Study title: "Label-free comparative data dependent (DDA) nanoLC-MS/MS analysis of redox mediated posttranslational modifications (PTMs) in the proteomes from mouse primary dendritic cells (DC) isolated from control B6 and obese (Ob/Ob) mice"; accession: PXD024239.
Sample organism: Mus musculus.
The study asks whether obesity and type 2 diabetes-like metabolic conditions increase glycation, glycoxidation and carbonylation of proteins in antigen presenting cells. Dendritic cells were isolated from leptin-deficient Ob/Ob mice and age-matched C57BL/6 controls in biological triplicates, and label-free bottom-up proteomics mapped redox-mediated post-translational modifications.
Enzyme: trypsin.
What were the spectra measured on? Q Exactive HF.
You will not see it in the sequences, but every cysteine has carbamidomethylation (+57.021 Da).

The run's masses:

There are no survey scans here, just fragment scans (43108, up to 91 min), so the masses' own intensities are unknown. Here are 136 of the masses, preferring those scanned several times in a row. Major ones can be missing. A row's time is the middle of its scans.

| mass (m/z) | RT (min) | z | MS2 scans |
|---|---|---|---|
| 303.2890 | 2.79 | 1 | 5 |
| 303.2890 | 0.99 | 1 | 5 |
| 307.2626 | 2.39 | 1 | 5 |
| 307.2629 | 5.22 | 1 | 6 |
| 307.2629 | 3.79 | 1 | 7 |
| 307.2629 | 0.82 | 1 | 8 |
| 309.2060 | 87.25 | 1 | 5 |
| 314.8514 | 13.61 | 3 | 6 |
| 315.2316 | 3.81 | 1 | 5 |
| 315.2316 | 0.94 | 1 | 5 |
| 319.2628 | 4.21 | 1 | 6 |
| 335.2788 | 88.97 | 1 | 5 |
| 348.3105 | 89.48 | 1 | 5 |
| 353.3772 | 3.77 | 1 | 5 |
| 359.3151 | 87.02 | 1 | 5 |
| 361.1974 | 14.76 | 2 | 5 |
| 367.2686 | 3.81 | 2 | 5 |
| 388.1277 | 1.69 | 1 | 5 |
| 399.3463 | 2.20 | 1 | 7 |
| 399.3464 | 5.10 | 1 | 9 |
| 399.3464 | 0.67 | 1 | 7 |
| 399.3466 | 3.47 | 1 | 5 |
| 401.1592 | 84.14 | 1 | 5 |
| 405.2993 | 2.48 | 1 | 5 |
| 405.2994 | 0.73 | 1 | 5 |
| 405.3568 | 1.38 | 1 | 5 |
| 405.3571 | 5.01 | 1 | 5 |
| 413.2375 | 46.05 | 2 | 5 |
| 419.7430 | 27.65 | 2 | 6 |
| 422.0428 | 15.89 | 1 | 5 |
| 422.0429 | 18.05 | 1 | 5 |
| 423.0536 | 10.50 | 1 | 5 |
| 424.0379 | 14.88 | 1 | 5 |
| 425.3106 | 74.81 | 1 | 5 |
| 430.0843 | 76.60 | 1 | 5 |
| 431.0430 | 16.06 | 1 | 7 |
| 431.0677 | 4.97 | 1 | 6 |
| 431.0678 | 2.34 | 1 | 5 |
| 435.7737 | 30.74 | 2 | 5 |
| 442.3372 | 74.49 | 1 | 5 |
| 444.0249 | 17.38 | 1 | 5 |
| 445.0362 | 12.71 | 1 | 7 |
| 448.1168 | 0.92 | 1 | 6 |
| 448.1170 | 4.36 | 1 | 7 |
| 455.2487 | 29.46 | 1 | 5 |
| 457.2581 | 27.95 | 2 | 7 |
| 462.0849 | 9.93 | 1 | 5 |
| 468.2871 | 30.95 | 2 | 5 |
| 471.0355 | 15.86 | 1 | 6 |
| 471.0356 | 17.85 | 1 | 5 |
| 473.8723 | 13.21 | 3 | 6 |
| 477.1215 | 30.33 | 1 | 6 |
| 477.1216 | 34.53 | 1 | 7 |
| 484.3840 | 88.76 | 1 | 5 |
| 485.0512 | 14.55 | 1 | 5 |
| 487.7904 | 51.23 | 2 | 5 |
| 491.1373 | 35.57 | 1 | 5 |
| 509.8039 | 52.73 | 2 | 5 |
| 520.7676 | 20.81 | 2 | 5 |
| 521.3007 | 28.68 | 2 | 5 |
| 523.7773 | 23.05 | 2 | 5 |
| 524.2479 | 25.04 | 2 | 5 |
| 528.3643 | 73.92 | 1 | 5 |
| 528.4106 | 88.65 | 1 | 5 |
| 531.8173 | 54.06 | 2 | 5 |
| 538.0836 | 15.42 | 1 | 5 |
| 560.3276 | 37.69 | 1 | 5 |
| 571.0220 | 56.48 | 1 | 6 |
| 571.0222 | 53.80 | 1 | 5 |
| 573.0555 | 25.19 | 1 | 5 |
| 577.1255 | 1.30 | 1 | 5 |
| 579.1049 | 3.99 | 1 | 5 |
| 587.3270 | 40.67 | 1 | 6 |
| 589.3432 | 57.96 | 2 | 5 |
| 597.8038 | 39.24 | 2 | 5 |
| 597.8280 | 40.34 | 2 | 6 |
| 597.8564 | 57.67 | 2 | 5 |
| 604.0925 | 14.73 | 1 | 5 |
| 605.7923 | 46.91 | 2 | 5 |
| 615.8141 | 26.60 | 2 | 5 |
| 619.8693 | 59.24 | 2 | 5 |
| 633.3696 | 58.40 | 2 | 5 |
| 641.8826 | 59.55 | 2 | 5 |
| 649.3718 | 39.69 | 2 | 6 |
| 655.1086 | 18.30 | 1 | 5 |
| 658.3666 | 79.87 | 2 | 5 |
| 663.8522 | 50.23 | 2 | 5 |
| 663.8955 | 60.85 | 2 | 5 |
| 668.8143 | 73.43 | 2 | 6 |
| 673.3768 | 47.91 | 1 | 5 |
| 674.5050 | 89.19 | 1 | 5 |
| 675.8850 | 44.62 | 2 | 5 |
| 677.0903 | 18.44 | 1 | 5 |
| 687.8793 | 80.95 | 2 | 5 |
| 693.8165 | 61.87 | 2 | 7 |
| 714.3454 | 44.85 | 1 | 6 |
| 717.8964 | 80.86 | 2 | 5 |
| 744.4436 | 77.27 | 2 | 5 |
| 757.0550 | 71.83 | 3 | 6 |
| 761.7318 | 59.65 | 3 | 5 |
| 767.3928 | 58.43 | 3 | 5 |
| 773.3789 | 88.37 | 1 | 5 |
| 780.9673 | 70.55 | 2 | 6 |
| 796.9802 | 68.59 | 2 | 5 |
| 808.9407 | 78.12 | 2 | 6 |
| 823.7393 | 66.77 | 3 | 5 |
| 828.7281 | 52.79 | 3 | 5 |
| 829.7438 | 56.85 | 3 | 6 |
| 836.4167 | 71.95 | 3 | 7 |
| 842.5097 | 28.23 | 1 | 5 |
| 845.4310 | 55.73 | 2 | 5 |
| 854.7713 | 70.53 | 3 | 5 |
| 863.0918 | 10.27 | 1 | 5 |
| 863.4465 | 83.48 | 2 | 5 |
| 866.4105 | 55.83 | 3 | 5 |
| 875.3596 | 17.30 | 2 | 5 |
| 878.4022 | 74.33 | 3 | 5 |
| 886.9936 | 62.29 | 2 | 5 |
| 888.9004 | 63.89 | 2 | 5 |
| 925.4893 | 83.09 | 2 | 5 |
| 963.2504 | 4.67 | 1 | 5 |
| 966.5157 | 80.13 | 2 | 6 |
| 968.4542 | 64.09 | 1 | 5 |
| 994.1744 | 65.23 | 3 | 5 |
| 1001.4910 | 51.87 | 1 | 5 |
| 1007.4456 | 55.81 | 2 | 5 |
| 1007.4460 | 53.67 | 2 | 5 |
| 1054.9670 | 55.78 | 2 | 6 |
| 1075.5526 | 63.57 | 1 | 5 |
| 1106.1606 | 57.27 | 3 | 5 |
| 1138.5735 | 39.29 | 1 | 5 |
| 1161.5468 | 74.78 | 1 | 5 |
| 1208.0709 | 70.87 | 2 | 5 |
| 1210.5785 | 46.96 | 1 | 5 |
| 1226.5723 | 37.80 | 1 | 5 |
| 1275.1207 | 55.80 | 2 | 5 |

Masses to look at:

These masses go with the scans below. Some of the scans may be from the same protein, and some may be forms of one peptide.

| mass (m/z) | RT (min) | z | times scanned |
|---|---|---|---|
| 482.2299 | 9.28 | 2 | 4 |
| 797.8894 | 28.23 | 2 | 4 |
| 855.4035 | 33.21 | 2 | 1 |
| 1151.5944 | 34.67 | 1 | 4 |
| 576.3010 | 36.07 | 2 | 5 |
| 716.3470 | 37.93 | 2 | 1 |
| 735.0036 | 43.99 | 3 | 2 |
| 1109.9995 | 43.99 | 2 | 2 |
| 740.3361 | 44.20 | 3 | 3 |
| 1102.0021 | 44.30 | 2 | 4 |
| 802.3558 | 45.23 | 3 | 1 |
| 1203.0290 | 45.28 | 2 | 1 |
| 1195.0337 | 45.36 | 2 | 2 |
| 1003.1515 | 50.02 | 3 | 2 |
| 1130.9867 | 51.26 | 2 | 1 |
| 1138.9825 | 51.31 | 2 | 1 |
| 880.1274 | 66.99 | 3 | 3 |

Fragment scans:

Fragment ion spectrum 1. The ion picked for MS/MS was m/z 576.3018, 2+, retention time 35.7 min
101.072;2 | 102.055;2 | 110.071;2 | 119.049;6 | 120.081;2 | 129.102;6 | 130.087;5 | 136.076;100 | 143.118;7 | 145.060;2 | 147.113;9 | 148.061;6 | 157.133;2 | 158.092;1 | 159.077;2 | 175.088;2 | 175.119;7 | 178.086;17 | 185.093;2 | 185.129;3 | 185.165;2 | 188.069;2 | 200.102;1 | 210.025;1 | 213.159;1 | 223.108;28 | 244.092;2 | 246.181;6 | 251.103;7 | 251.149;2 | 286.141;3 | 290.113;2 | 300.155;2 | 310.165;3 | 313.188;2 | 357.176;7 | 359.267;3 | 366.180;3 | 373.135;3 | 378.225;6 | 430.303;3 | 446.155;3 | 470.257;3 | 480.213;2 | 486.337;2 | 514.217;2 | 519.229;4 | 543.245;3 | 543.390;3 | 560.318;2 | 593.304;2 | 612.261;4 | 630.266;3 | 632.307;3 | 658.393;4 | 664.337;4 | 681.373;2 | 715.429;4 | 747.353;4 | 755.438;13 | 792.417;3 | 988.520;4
Marked peaks: 147.113 = y1, 246.181 = y2, 359.267 = y3, 430.303 = y4, 543.390 = y5, 715.429 = y7, 988.520 = y10, 251.103 = b2, 129.102 = y1-H2O, 130.087 = y1-NH3, 290.113 = b3-H2O, 223.108 = a2, 145.060 = int(SG), 157.133 = int(LA-CO), 185.129 = int(LA), 185.165 = int(IV-CO), 213.159 = int(IV), 244.092 = int(GEG), 286.141 = int(GDL), 300.155 = int(DLA), 357.176 = int(GDLA), 102.055 = E immonium, 136.076 = Y immonium
Proposed sequence: YSGEGDLAIVK (99%)
Protein: Glutamyl endopeptidase (sspA, P0C1U8, Staphylococcus aureus), a common contaminant

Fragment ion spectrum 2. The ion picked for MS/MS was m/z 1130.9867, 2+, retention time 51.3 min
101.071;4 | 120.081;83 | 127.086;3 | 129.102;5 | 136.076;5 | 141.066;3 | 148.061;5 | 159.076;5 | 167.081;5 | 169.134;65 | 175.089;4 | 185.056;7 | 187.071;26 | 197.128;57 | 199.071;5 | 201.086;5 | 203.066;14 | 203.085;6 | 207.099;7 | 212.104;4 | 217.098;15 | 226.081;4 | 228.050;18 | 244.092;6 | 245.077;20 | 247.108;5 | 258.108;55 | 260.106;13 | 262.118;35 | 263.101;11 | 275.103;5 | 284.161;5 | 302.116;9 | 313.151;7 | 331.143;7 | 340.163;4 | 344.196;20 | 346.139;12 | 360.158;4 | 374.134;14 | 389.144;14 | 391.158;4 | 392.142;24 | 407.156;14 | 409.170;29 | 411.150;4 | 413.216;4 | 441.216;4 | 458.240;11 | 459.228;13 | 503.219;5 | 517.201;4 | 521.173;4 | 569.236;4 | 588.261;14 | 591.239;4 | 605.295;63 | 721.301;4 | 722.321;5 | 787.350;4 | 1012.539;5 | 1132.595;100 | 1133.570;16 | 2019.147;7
Marked peaks: 148.061 = y1, 409.170 = y3, 605.295 = y5, 187.071 = b2, 258.108 = b3, 389.144 = b4, 517.201 = b5, 244.092 = y2-H2O, 245.077 = y2-NH3, 391.158 = y3-H2O, 392.142 = y3-NH3, 588.261 = y5-NH3, 159.076 = a2, 284.161 = int(SPV), 331.143 = int(AMQ), 344.196 = int(PVF), 407.156 = int(QYD), 458.240 = int(PVFN), 101.071 = Q immonium, 120.081 = F immonium, 136.076 = Y immonium
Proposed sequence: GEAMQYDLSTTGGNSGSPVFNE (85%)
Protein: Glutamyl endopeptidase (sspA, P0C1U8, Staphylococcus aureus), a common contaminant

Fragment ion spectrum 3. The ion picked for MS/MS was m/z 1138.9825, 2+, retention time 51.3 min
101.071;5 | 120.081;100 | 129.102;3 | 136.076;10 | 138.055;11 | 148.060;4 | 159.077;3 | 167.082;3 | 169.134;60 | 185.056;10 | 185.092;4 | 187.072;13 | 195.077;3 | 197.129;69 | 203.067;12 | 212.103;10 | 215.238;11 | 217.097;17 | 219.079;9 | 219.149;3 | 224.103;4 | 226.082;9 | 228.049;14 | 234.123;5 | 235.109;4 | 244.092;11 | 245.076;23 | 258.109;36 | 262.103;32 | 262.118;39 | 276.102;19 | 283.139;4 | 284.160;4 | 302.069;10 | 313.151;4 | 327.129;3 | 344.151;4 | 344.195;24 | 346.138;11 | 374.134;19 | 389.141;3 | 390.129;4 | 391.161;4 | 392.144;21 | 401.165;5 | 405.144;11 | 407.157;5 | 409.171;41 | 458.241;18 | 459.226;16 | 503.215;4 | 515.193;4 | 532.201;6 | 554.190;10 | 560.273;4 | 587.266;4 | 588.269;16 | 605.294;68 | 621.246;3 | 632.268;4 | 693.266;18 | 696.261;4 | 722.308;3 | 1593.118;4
Against scan 2, the neutral mass is about 15.99 Da heavier. Recurring here: scan 2's b2, b3, y1, y3 and y5. Moved by the same mass: scan 2's b4 to 405.144.
Marked peaks: 148.060 = y1, 262.103 = y2, 409.171 = y3, 605.294 = y5, 187.072 = b2, 258.109 = b3, 405.144 = b4, 696.261 = b6, 244.092 = y2-H2O, 245.076 = y2-NH3, 391.161 = y3-H2O, 392.144 = y3-NH3, 588.269 = y5-NH3, 515.193 = b5-H2O, 632.268 = b6-CH4SO, 159.077 = a2, 167.082 = int(SP-H2O), 169.134 = int(PV-CO), 185.092 = int(SP), 197.129 = int(PV), 219.079 = int(AM(ox)), 234.123 = int(FN-CO), 262.118 = int(FN), 276.102 = int(M(ox)Q), 284.160 = int(SPV), 344.195 = int(PVF), 346.138 = int(NSGS), 407.157 = int(QYD), 458.241 = int(PVFN), 554.190 = int(M(ox)QYD), 101.071 = Q immonium, 120.081 = F immonium, 136.076 = Y immonium
Proposed sequence: GEAM(ox)QYDLSTTGGNSGSPVFNE (90%)
Protein: Glutamyl endopeptidase (sspA, P0C1U8, Staphylococcus aureus), a common contaminant

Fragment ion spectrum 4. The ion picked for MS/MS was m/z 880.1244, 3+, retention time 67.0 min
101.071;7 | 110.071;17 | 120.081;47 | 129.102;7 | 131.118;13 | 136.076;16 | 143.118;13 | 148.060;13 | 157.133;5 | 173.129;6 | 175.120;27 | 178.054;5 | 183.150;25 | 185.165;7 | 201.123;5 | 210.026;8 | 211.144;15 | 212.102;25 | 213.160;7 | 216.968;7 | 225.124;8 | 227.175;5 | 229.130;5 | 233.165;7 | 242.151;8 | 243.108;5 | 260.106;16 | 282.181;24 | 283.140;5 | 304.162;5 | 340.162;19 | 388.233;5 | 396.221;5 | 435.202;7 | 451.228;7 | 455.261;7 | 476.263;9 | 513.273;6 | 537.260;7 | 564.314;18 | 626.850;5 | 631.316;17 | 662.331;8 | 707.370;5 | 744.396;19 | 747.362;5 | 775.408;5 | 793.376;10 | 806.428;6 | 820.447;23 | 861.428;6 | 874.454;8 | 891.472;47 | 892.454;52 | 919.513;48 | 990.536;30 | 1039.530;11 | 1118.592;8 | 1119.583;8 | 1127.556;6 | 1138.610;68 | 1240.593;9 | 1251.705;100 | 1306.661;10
Marked peaks: 175.120 = y1, 388.233 = y3, 631.316 = y5, 744.396 = y6, 891.472 = y7, 990.536 = y8, 1118.592 = y10, 213.160 = b2, 820.447 = b8, 919.513 = b9, 874.454 = b17^2, 185.165 = a2, 243.108 = int(NGA), 110.071 = H immonium, 120.081 = F immonium
Proposed sequence: VIGIHWGGVPNEFNGAVFINENVR (90%)
Protein: Glutamyl endopeptidase (sspA, P0C1U8, Staphylococcus aureus), a common contaminant

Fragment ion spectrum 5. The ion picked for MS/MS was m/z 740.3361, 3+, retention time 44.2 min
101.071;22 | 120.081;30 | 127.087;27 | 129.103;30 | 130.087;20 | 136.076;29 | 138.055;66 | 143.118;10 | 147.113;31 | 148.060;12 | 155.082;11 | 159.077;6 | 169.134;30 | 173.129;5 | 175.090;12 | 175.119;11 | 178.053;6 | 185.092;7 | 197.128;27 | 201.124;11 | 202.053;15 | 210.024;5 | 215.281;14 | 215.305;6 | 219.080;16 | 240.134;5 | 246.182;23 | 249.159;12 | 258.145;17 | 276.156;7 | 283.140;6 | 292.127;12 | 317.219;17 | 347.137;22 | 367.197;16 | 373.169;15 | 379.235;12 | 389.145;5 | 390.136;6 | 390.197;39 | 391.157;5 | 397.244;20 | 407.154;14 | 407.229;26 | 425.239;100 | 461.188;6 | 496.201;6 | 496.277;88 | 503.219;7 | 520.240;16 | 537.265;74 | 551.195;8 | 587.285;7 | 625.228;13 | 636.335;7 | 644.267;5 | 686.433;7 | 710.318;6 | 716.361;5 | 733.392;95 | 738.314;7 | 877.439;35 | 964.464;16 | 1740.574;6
Marked peaks: 147.113 = y1, 276.156 = y2, 390.197 = y3, 537.265 = y4, 636.335 = y5, 733.392 = y6, 367.197 = y6^2, 877.439 = y8, 964.464 = y9, 219.080 = b2, 347.137 = b3, 625.228 = b5, 738.314 = b6, 129.103 = y1-H2O, 130.087 = y1-NH3, 258.145 = y2-H2O, 373.169 = y3-NH3, 520.240 = y4-NH3, 716.361 = y6-NH3, 155.082 = b2-CH4SO, 283.140 = b3-CH4SO, 710.318 = a6, 159.077 = int(TG), 169.134 = int(PV-CO), 173.129 = int(LS-CO), 185.092 = int(SP), 197.128 = int(PV), 201.124 = int(LS), 292.127 = int(QY), 407.154 = int(QYD), 587.285 = int(PVFNE), 101.071 = Q immonium, 120.081 = F immonium, 136.076 = Y immonium
Proposed sequence: AM(ox)QYDLSTTGGNSGSPVFNEK (99%)
Protein: Glutamyl endopeptidase (sspA, P0C1U8, Staphylococcus aureus), a common contaminant

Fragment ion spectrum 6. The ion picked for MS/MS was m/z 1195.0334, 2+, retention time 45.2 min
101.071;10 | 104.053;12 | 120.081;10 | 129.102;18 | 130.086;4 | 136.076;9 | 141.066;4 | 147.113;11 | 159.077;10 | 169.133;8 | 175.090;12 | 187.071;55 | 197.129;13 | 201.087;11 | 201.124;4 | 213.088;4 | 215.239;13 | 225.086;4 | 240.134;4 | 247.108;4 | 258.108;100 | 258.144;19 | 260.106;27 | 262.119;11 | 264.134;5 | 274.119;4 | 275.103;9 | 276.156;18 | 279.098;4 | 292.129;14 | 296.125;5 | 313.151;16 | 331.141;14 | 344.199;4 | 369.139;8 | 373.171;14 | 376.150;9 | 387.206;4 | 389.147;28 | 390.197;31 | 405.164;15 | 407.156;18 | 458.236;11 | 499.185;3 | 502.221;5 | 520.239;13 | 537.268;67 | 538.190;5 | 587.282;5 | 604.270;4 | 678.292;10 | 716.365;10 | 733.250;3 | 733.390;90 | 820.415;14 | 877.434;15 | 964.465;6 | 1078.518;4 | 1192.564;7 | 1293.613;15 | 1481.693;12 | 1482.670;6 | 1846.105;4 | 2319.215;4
Against scan 2, the neutral mass is about 128.09 Da heavier. Shared peaks include scan 2's b2, b3 and b4. Moved by the same mass: that scan's y1 to 276.156 (y2 here), y3 to 537.268 (y4 here), y5 to 733.390 (y6 here).
Marked peaks: 147.113 = y1, 276.156 = y2, 390.197 = y3, 537.268 = y4, 733.390 = y6, 820.415 = y7, 877.434 = y8, 964.465 = y9, 1078.518 = y10, 1192.564 = y12, 1293.613 = y13, 1481.693 = y15, 187.071 = b2, 258.108 = b3, 389.147 = b4, 129.102 = y1-H2O, 130.086 = y1-NH3, 258.144 = y2-H2O, 373.171 = y3-NH3, 520.239 = y4-NH3, 716.365 = y6-NH3, 159.077 = a2, 169.133 = int(PV-CO), 197.129 = int(PV), 201.087 = int(EA), 201.124 = int(LS), 260.106 = int(MQ), 262.119 = int(FN), 264.134 = int(QY-CO), 279.098 = int(YD), 292.129 = int(QY), 331.141 = int(AMQ), 344.199 = int(PVF), 407.156 = int(QYD), 458.236 = int(PVFN), 587.282 = int(PVFNE), 101.071 = Q immonium, 104.053 = M immonium, 120.081 = F immonium, 136.076 = Y immonium
Proposed sequence: GEAMQYDLSTTGGNSGSPVFNEK (99%)
Protein: Glutamyl endopeptidase (sspA, P0C1U8, Staphylococcus aureus), a common contaminant

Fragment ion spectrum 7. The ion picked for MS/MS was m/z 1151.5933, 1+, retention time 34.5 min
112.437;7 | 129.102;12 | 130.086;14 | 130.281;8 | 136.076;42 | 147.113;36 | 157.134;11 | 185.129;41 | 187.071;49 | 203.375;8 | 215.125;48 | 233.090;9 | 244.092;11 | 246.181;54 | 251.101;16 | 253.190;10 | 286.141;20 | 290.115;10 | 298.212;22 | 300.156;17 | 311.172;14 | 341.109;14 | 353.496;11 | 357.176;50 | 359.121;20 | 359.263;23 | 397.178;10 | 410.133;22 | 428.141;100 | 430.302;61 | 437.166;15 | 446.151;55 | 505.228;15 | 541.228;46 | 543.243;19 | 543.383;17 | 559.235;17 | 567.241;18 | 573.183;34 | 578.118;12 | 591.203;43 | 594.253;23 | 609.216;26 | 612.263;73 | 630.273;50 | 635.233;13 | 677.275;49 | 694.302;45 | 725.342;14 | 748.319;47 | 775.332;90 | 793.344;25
The same neutral mass as scan 1, in a different charge state. The peaks in common include scan 1's b2, y1, y2, y3, y4 and y5.
Marked peaks: 147.113 = y1, 246.181 = y2, 359.263 = y3, 430.302 = y4, 543.383 = y5, 251.101 = b2, 437.166 = b4, 609.216 = b6, 793.344 = b8, 129.102 = y1-H2O, 591.203 = b6-H2O, 775.332 = b8-H2O, 244.092 = int(GEG), 286.141 = int(GDL), 298.212 = int(LAI), 300.156 = int(DLA), 357.176 = int(GDLA), 359.121 = int(GEGD), 136.076 = Y immonium
Proposed sequence: YSGEGDLAIVK (99%)
Protein: Glutamyl endopeptidase (sspA, P0C1U8, Staphylococcus aureus), a common contaminant

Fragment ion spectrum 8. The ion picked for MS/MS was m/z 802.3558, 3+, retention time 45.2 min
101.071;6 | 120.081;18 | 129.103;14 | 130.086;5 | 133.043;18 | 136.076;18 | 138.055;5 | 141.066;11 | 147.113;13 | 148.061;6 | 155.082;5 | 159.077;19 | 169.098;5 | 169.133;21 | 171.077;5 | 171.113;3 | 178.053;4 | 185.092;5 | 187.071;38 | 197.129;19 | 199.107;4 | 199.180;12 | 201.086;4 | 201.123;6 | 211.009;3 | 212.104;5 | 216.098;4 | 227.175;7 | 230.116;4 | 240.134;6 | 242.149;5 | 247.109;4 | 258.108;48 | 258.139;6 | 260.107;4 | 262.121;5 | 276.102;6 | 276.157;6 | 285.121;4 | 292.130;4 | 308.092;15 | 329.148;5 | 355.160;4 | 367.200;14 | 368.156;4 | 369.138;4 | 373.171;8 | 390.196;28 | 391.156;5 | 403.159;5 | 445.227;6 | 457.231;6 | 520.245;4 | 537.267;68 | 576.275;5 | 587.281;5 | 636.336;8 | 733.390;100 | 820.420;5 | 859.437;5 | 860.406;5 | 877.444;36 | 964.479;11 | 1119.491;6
Relative to scan 6, this peptide measures about 15.99 Da heavier. Shared peaks include scan 6's y1, y2, y3, y4, y6, y7, y8 and y9.
Marked peaks: 147.113 = y1, 276.157 = y2, 390.196 = y3, 537.267 = y4, 636.336 = y5, 733.390 = y6, 367.200 = y6^2, 820.420 = y7, 877.444 = y8, 964.479 = y9, 187.071 = b2, 258.108 = b3, 129.103 = y1-H2O, 130.086 = y1-NH3, 373.171 = y3-NH3, 520.245 = y4-NH3, 859.437 = y8-H2O, 860.406 = y8-NH3, 159.077 = a2, 230.116 = a3, 169.133 = int(PV-CO), 185.092 = int(SP), 197.129 = int(PV), 201.086 = int(EA), 201.123 = int(LS), 216.098 = int(TGG), 262.121 = int(FN), 276.102 = int(M(ox)Q), 292.130 = int(QY), 329.148 = int(SGSP), 587.281 = int(PVFNE), 101.071 = Q immonium, 120.081 = F immonium, 136.076 = Y immonium
Proposed sequence: GEAM(ox)QYDLSTTGGNSGSPVFNEK (99%)
Protein: Glutamyl endopeptidase (sspA, P0C1U8, Staphylococcus aureus), a common contaminant

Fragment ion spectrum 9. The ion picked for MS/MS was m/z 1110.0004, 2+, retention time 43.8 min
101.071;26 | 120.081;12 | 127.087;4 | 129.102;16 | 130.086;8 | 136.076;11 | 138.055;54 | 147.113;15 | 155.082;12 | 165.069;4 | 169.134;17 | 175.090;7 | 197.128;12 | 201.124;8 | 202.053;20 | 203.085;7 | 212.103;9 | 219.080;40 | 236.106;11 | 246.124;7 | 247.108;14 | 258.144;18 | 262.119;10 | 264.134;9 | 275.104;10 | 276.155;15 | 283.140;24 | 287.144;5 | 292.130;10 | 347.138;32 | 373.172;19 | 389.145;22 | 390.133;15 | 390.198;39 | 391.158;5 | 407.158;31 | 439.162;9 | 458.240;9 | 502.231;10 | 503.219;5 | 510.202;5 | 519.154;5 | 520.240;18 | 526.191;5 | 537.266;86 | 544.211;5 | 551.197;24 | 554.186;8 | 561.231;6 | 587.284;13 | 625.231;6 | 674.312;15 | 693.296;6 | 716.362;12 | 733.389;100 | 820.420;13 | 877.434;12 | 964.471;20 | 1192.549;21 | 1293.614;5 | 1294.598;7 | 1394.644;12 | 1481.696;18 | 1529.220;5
Same neutral mass as scan 5, in a different charge state and at about the same time. Shared peaks include that scan's b5, y1, y2, y3, y4, y6, y8 and y9.
Marked peaks: 147.113 = y1, 276.155 = y2, 390.198 = y3, 537.266 = y4, 733.389 = y6, 820.420 = y7, 877.434 = y8, 964.471 = y9, 1192.549 = y12, 1293.614 = y13, 1394.644 = y14, 1481.696 = y15, 219.080 = b2, 347.138 = b3, 510.202 = b4, 625.231 = b5, 129.102 = y1-H2O, 130.086 = y1-NH3, 258.144 = y2-H2O, 373.172 = y3-NH3, 520.240 = y4-NH3, 716.362 = y6-NH3, 155.082 = b2-CH4SO, 283.140 = b3-CH4SO, 561.231 = b5-CH4SO, 674.312 = b6-CH4SO, 169.134 = int(PV-CO), 197.128 = int(PV), 201.124 = int(LS), 262.119 = int(FN), 264.134 = int(QY-CO), 292.130 = int(QY), 391.158 = int(FNE), 407.158 = int(QYD), 439.162 = int(M(ox)QY), 458.240 = int(PVFN), 587.284 = int(PVFNE), 101.071 = Q immonium, 120.081 = F immonium, 136.076 = Y immonium
Proposed sequence: AM(ox)QYDLSTTGGNSGSPVFNEK (99%)
Protein: Glutamyl endopeptidase (sspA, P0C1U8, Staphylococcus aureus), a common contaminant

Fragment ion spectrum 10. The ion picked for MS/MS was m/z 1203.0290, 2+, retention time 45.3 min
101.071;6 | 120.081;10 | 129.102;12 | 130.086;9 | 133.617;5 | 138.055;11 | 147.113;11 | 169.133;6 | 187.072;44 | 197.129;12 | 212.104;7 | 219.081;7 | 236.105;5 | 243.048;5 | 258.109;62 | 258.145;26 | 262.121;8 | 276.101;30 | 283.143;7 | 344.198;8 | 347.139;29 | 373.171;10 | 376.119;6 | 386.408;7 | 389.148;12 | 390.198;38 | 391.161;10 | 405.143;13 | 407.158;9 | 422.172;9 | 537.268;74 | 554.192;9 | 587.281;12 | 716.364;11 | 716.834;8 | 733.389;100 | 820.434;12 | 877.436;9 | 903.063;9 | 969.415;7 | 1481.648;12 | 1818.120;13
The same neutral mass as scan 8, at another charge and at about the same time. Recurring here: scan 8's b2, b3, y1, y3, y4, y6 and y8.
Marked peaks: 147.113 = y1, 390.198 = y3, 537.268 = y4, 733.389 = y6, 877.436 = y8, 187.072 = b2, 258.109 = b3, 405.143 = b4, 129.102 = y1-H2O, 130.086 = y1-NH3, 258.145 = y2-H2O, 373.171 = y3-NH3, 716.364 = y6-NH3, 169.133 = int(PV-CO), 197.129 = int(PV), 219.081 = int(AM(ox)), 262.121 = int(FN), 276.101 = int(M(ox)Q), 344.198 = int(PVF), 347.139 = int(AM(ox)Q), 391.161 = int(FNE), 407.158 = int(QYD), 554.192 = int(M(ox)QYD), 587.281 = int(PVFNE), 101.071 = Q immonium, 120.081 = F immonium
Proposed sequence: GEAM(ox)QYDLSTTGGNSGSPVFNEK (90%)
Protein: Glutamyl endopeptidase (sspA, P0C1U8, Staphylococcus aureus), a common contaminant

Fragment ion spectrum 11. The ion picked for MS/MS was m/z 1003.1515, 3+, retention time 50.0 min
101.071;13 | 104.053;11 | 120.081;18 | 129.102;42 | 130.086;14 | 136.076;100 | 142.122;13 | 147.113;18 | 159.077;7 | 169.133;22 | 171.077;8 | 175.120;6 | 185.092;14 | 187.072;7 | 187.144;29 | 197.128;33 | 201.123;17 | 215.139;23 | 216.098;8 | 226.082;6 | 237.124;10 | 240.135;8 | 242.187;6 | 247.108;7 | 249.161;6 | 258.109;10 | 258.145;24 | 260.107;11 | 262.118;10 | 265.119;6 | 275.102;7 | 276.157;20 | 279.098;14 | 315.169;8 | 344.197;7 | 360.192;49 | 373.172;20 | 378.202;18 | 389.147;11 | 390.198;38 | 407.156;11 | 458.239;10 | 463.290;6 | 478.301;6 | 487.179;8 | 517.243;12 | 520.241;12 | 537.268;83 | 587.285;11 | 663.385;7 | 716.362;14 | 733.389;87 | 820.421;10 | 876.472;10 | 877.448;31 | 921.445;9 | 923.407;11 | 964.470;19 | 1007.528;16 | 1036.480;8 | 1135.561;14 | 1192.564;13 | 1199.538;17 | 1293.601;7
Compared with scan 6, this peptide measures about 618.38 Da heavier. Shared peaks include that scan's y3, y4, y6, y7, y8, y9, y12 and y13. Moved by the same mass: scan 6's b3 to 876.472 (b8 here), b4 to 1007.528 (b9 here).
Marked peaks: 147.113 = y1, 276.157 = y2, 390.198 = y3, 537.268 = y4, 733.389 = y6, 820.421 = y7, 877.448 = y8, 964.470 = y9, 1192.564 = y12, 1293.601 = y13, 215.139 = b2, 378.202 = b3, 876.472 = b8, 1007.528 = b9, 1135.561 = b10, 129.102 = y1-H2O, 130.086 = y1-NH3, 258.145 = y2-H2O, 373.172 = y3-NH3, 520.241 = y4-NH3, 716.362 = y6-NH3, 197.128 = b2-H2O, 360.192 = b3-H2O, 187.144 = a2, 159.077 = int(TG), 185.092 = int(SP), 187.072 = int(GE), 201.123 = int(LS), 216.098 = int(TGG), 237.124 = int(TY-CO), 242.187 = int(LK), 247.108 = int(TY-H2O), 258.109 = int(GEA), 260.107 = int(MQ), 262.118 = int(FN), 265.119 = int(TY), 279.098 = int(YD), 315.169 = int(KGE), 344.197 = int(PVF), 389.147 = int(GEAM), 407.156 = int(QYD), 458.239 = int(PVFN), 587.285 = int(PVFNE), 101.071 = Q immonium, 104.053 = M immonium, 120.081 = F immonium, 136.076 = Y immonium
Proposed sequence: ITYLKGEAMQYDLSTTGGNSGSPVFNEK (99%)
Protein: Glutamyl endopeptidase (sspA, P0C1U8, Staphylococcus aureus), a common contaminant

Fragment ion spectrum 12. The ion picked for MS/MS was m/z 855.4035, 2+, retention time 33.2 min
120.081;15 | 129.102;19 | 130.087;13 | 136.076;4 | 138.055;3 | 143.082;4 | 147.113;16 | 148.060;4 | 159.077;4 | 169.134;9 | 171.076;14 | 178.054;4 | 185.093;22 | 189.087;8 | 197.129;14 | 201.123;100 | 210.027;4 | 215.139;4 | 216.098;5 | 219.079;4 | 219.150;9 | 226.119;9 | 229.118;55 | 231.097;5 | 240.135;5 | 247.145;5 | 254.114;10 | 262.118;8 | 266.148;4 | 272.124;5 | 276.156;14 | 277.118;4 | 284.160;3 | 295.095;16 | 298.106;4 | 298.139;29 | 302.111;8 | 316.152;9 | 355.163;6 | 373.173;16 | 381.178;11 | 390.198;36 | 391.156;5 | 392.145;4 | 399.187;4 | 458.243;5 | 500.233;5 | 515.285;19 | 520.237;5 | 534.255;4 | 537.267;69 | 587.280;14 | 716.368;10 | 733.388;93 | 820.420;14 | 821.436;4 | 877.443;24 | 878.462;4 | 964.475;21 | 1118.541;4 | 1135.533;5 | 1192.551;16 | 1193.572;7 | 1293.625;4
Compared with scan 6, the neutral mass is about 679.26 Da lighter. Shared peaks include that scan's y2, y3, y4, y6, y7, y8, y9 and y12.
Marked peaks: 147.113 = y1, 276.156 = y2, 390.198 = y3, 537.267 = y4, 733.388 = y6, 820.420 = y7, 877.443 = y8, 964.475 = y9, 1135.533 = y11, 1192.551 = y12, 229.118 = b2, 316.152 = b3, 129.102 = y1-H2O, 130.087 = y1-NH3, 373.173 = y3-NH3, 520.237 = y4-NH3, 716.368 = y6-NH3, 298.139 = b3-H2O, 399.187 = b4-H2O, 500.233 = b5-H2O, 201.123 = a2, 159.077 = int(TG), 169.134 = int(PV-CO), 171.076 = int(ST-H2O), 185.093 = int(SP), 189.087 = int(ST), 197.129 = int(PV), 216.098 = int(TGG), 219.150 = int(VF-CO), 247.145 = int(VF), 262.118 = int(FN), 266.148 = int(SPV-H2O), 284.160 = int(SPV), 458.243 = int(PVFN), 587.280 = int(PVFNE), 120.081 = F immonium
Proposed sequence: DLSTTGGNSGSPVFNEK (99%)
Protein: Glutamyl endopeptidase (sspA, P0C1U8, Staphylococcus aureus), a common contaminant

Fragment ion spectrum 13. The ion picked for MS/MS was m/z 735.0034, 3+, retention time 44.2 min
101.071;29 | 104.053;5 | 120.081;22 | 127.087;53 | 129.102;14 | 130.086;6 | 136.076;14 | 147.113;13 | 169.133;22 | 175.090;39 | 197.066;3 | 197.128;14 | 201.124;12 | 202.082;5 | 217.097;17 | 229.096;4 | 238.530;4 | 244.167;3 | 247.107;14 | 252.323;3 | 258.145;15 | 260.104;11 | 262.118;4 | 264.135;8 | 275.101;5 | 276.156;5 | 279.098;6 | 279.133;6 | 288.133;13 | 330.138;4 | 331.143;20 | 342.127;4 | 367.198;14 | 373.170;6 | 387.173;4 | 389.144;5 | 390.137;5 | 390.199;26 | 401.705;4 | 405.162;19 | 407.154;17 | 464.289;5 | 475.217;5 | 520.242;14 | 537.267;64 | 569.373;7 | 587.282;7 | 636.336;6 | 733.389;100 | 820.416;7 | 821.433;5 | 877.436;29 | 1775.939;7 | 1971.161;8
Against scan 9, this peptide measures about 16.00 Da lighter. The peaks in common include scan 9's y1, y2, y3, y4, y6, y7 and y8. Moved by the same mass: that scan's b3 to 331.143.
Marked peaks: 147.113 = y1, 276.156 = y2, 390.199 = y3, 537.267 = y4, 636.336 = y5, 733.389 = y6, 367.198 = y6^2, 820.416 = y7, 877.436 = y8, 331.143 = b3, 129.102 = y1-H2O, 130.086 = y1-NH3, 258.145 = y2-H2O, 373.170 = y3-NH3, 520.242 = y4-NH3, 401.705 = y7-H2O^2, 175.090 = a2, 169.133 = int(PV-CO), 197.128 = int(PV), 201.124 = int(LS), 202.082 = int(NS), 260.104 = int(MQ), 262.118 = int(FN), 279.098 = int(YD), 330.138 = int(TGGN), 407.154 = int(QYD), 587.282 = int(PVFNE), 101.071 = Q immonium, 104.053 = M immonium, 120.081 = F immonium, 136.076 = Y immonium
Proposed sequence: AMQYDLSTTGGNSGSPVFNEK (90%)
Protein: Glutamyl endopeptidase (sspA, P0C1U8, Staphylococcus aureus), a common contaminant

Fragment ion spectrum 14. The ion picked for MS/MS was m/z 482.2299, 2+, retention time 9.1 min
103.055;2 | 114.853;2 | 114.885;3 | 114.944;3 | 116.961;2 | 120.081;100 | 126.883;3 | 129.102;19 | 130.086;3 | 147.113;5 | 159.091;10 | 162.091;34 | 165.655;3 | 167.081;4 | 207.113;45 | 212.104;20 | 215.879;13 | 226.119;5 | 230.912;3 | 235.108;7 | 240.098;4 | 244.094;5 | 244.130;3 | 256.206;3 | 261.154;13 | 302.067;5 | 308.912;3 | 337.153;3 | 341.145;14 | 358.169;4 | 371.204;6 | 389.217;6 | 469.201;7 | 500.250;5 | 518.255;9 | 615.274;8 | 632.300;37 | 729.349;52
Marked peaks: 147.113 = y1, 261.154 = y2, 389.217 = y3, 518.255 = y4, 632.300 = y5, 729.349 = y6, 235.108 = b2, 129.102 = y1-H2O, 130.086 = y1-NH3, 244.130 = y2-NH3, 371.204 = y3-H2O, 500.250 = y4-H2O, 615.274 = y5-NH3, 207.113 = a2, 212.104 = int(PN), 244.094 = int(NE), 341.145 = int(PNE), 469.201 = int(PNEQ), 120.081 = F immonium
Proposed sequence: FSPNEQNK (99%)
Protein: Glutamyl endopeptidase (sspA, P0C1U8, Staphylococcus aureus), a common contaminant

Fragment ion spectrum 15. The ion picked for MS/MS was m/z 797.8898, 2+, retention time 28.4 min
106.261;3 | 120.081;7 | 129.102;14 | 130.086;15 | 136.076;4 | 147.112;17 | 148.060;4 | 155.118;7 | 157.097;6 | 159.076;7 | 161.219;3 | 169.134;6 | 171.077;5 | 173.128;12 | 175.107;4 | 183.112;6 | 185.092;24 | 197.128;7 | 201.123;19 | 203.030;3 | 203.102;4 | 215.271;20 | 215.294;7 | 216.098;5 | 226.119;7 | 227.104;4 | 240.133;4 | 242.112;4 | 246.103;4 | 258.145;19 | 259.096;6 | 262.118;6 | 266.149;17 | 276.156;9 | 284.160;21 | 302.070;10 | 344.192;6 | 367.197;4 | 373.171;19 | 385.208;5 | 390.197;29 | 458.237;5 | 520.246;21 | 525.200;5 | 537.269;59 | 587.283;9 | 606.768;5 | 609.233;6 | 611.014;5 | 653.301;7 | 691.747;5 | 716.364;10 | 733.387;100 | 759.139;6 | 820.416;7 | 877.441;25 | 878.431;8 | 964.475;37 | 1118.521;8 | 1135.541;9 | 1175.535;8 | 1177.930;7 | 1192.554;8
Relative to scan 12, this peptide measures about 115.03 Da lighter. Shared peaks include that scan's y3, y4, y6, y7, y8, y9, y11 and y12. Shifted by that mass: that scan's b3 to 201.123 (b2 here).
Marked peaks: 147.112 = y1, 276.156 = y2, 390.197 = y3, 537.269 = y4, 733.387 = y6, 820.416 = y7, 877.441 = y8, 964.475 = y9, 1135.541 = y11, 1192.554 = y12, 201.123 = b2, 129.102 = y1-H2O, 130.086 = y1-NH3, 258.145 = y2-H2O, 373.171 = y3-NH3, 520.246 = y4-NH3, 716.364 = y6-NH3, 1118.521 = y11-NH3, 1175.535 = y12-NH3, 183.112 = b2-H2O, 284.160 = b3-H2O, 385.208 = b4-H2O, 173.128 = a2, 157.097 = int(SP-CO), 159.076 = int(TG), 169.134 = int(PV-CO), 175.107 = int(TT-CO), 185.092 = int(SP), 197.128 = int(PV), 203.102 = int(TT), 216.098 = int(TGG), 242.112 = int(GSP), 262.118 = int(FN), 458.237 = int(PVFN), 587.283 = int(PVFNE), 120.081 = F immonium
Proposed sequence: LSTTGGNSGSPVFNEK (99%)
Protein: Glutamyl endopeptidase (sspA, P0C1U8, Staphylococcus aureus), a common contaminant

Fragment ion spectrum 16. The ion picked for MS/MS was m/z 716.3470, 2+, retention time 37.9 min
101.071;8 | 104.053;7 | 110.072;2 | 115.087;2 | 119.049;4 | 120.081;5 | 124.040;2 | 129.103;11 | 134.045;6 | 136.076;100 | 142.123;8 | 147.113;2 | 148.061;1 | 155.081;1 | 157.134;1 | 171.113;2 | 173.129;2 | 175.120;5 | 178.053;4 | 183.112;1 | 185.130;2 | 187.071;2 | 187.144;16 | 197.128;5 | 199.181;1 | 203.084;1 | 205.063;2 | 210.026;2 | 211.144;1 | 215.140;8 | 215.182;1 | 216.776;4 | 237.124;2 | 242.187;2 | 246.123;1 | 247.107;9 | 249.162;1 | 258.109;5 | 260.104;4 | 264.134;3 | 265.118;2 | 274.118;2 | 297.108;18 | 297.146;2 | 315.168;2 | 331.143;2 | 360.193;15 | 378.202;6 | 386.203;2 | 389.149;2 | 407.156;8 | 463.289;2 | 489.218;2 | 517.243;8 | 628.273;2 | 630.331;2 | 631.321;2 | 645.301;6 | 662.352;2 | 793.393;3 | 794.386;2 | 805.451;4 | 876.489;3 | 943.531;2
Compared with scan 11, the neutral mass is about 1575.75 Da lighter. Recurring here: scan 11's b2, b3 and b8.
Marked peaks: 134.045 = y1, 297.108 = y2, 215.140 = b2, 378.202 = b3, 805.451 = b7, 876.489 = b8, 407.156 = y3-H2O, 197.128 = b2-H2O, 360.193 = b3-H2O, 187.144 = a2, 187.071 = int(GE), 203.084 = int(AM), 237.124 = int(TY-CO), 242.187 = int(LK), 247.107 = int(TY-H2O), 258.109 = int(GEA), 265.118 = int(TY), 315.168 = int(KGE), 331.143 = int(AMQ), 386.203 = int(KGEA), 389.149 = int(GEAM), 101.071 = Q immonium, 104.053 = M immonium, 136.076 = Y immonium
Proposed sequence: ITYLKGEAMQYD (98%)
Protein: Glutamyl endopeptidase (sspA, P0C1U8, Staphylococcus aureus), a common contaminant

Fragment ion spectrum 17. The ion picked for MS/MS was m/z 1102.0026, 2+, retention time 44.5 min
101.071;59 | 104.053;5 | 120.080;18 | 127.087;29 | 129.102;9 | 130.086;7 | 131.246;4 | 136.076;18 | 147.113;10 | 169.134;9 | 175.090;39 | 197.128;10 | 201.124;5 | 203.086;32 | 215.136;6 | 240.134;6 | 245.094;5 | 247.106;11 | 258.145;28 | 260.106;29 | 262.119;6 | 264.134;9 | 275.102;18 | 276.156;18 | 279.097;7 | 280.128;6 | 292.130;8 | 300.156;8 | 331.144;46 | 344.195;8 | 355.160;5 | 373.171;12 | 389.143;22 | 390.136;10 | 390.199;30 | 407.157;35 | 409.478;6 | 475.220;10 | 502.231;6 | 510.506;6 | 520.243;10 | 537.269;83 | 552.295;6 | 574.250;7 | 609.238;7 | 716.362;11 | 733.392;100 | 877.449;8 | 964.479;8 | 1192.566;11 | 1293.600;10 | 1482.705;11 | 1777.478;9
The same neutral mass as scan 13, at another charge and at about the same time. Recurring here: scan 13's b3, y1, y2, y3, y4, y6 and y8.
Marked peaks: 147.113 = y1, 276.156 = y2, 390.199 = y3, 537.269 = y4, 733.392 = y6, 877.449 = y8, 964.479 = y9, 1192.566 = y12, 1293.600 = y13, 203.086 = b2, 331.144 = b3, 609.238 = b5, 129.102 = y1-H2O, 130.086 = y1-NH3, 258.145 = y2-H2O, 373.171 = y3-NH3, 520.243 = y4-NH3, 716.362 = y6-NH3, 175.090 = a2, 169.134 = int(PV-CO), 197.128 = int(PV), 201.124 = int(LS), 260.106 = int(MQ), 262.119 = int(FN), 264.134 = int(QY-CO), 279.097 = int(YD), 292.130 = int(QY), 344.195 = int(PVF), 407.157 = int(QYD), 101.071 = Q immonium, 104.053 = M immonium, 120.080 = F immonium, 136.076 = Y immonium
Proposed sequence: AMQYDLSTTGGNSGSPVFNEK (99%)
Protein: Glutamyl endopeptidase (sspA, P0C1U8, Staphylococcus aureus), a common contaminant

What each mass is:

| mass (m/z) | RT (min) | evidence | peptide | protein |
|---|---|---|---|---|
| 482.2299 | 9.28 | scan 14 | FSPNEQNK | sspA of Staphylococcus aureus, a contaminant |
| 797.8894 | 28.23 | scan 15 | LSTTGGNSGSPVFNEK | sspA of Staphylococcus aureus, a contaminant |
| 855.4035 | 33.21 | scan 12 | DLSTTGGNSGSPVFNEK | sspA of Staphylococcus aureus, a contaminant |
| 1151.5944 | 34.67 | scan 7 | YSGEGDLAIVK | sspA of Staphylococcus aureus, a contaminant |
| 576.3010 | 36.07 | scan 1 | YSGEGDLAIVK | sspA of Staphylococcus aureus, a contaminant |
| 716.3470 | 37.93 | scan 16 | ITYLKGEAMQYD | sspA of Staphylococcus aureus, a contaminant |
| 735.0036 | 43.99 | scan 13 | AMQYDLSTTGGNSGSPVFNEK | sspA of Staphylococcus aureus, a contaminant |
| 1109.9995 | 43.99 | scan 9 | AM(ox)QYDLSTTGGNSGSPVFNEK | sspA of Staphylococcus aureus, a contaminant |
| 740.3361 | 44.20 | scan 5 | AM(ox)QYDLSTTGGNSGSPVFNEK | sspA of Staphylococcus aureus, a contaminant |
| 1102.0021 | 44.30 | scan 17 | AMQYDLSTTGGNSGSPVFNEK | sspA of Staphylococcus aureus, a contaminant |
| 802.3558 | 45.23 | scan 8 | GEAM(ox)QYDLSTTGGNSGSPVFNEK | sspA of Staphylococcus aureus, a contaminant |
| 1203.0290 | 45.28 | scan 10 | GEAM(ox)QYDLSTTGGNSGSPVFNEK | sspA of Staphylococcus aureus, a contaminant |
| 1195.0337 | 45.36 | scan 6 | GEAMQYDLSTTGGNSGSPVFNEK | sspA of Staphylococcus aureus, a contaminant |
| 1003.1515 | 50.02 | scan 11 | ITYLKGEAMQYDLSTTGGNSGSPVFNEK | sspA of Staphylococcus aureus, a contaminant |
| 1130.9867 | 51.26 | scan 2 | GEAMQYDLSTTGGNSGSPVFNE | sspA of Staphylococcus aureus, a contaminant |
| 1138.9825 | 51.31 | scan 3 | GEAM(ox)QYDLSTTGGNSGSPVFNE | sspA of Staphylococcus aureus, a contaminant |
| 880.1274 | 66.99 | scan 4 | VIGIHWGGVPNEFNGAVFINENVR | sspA of Staphylococcus aureus, a contaminant |

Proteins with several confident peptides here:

- Scans 1, 2, 3, 4, 5, 6, 7, 8, 9, 10, 11, 12, 13, 14, 15, 16 and 17: 10 peptides of Glutamyl endopeptidase (sspA, P0C1U8, Staphylococcus aureus), a common contaminant. These scans cover residues 156-174, 218-245 and 248-271 of its 336 residues.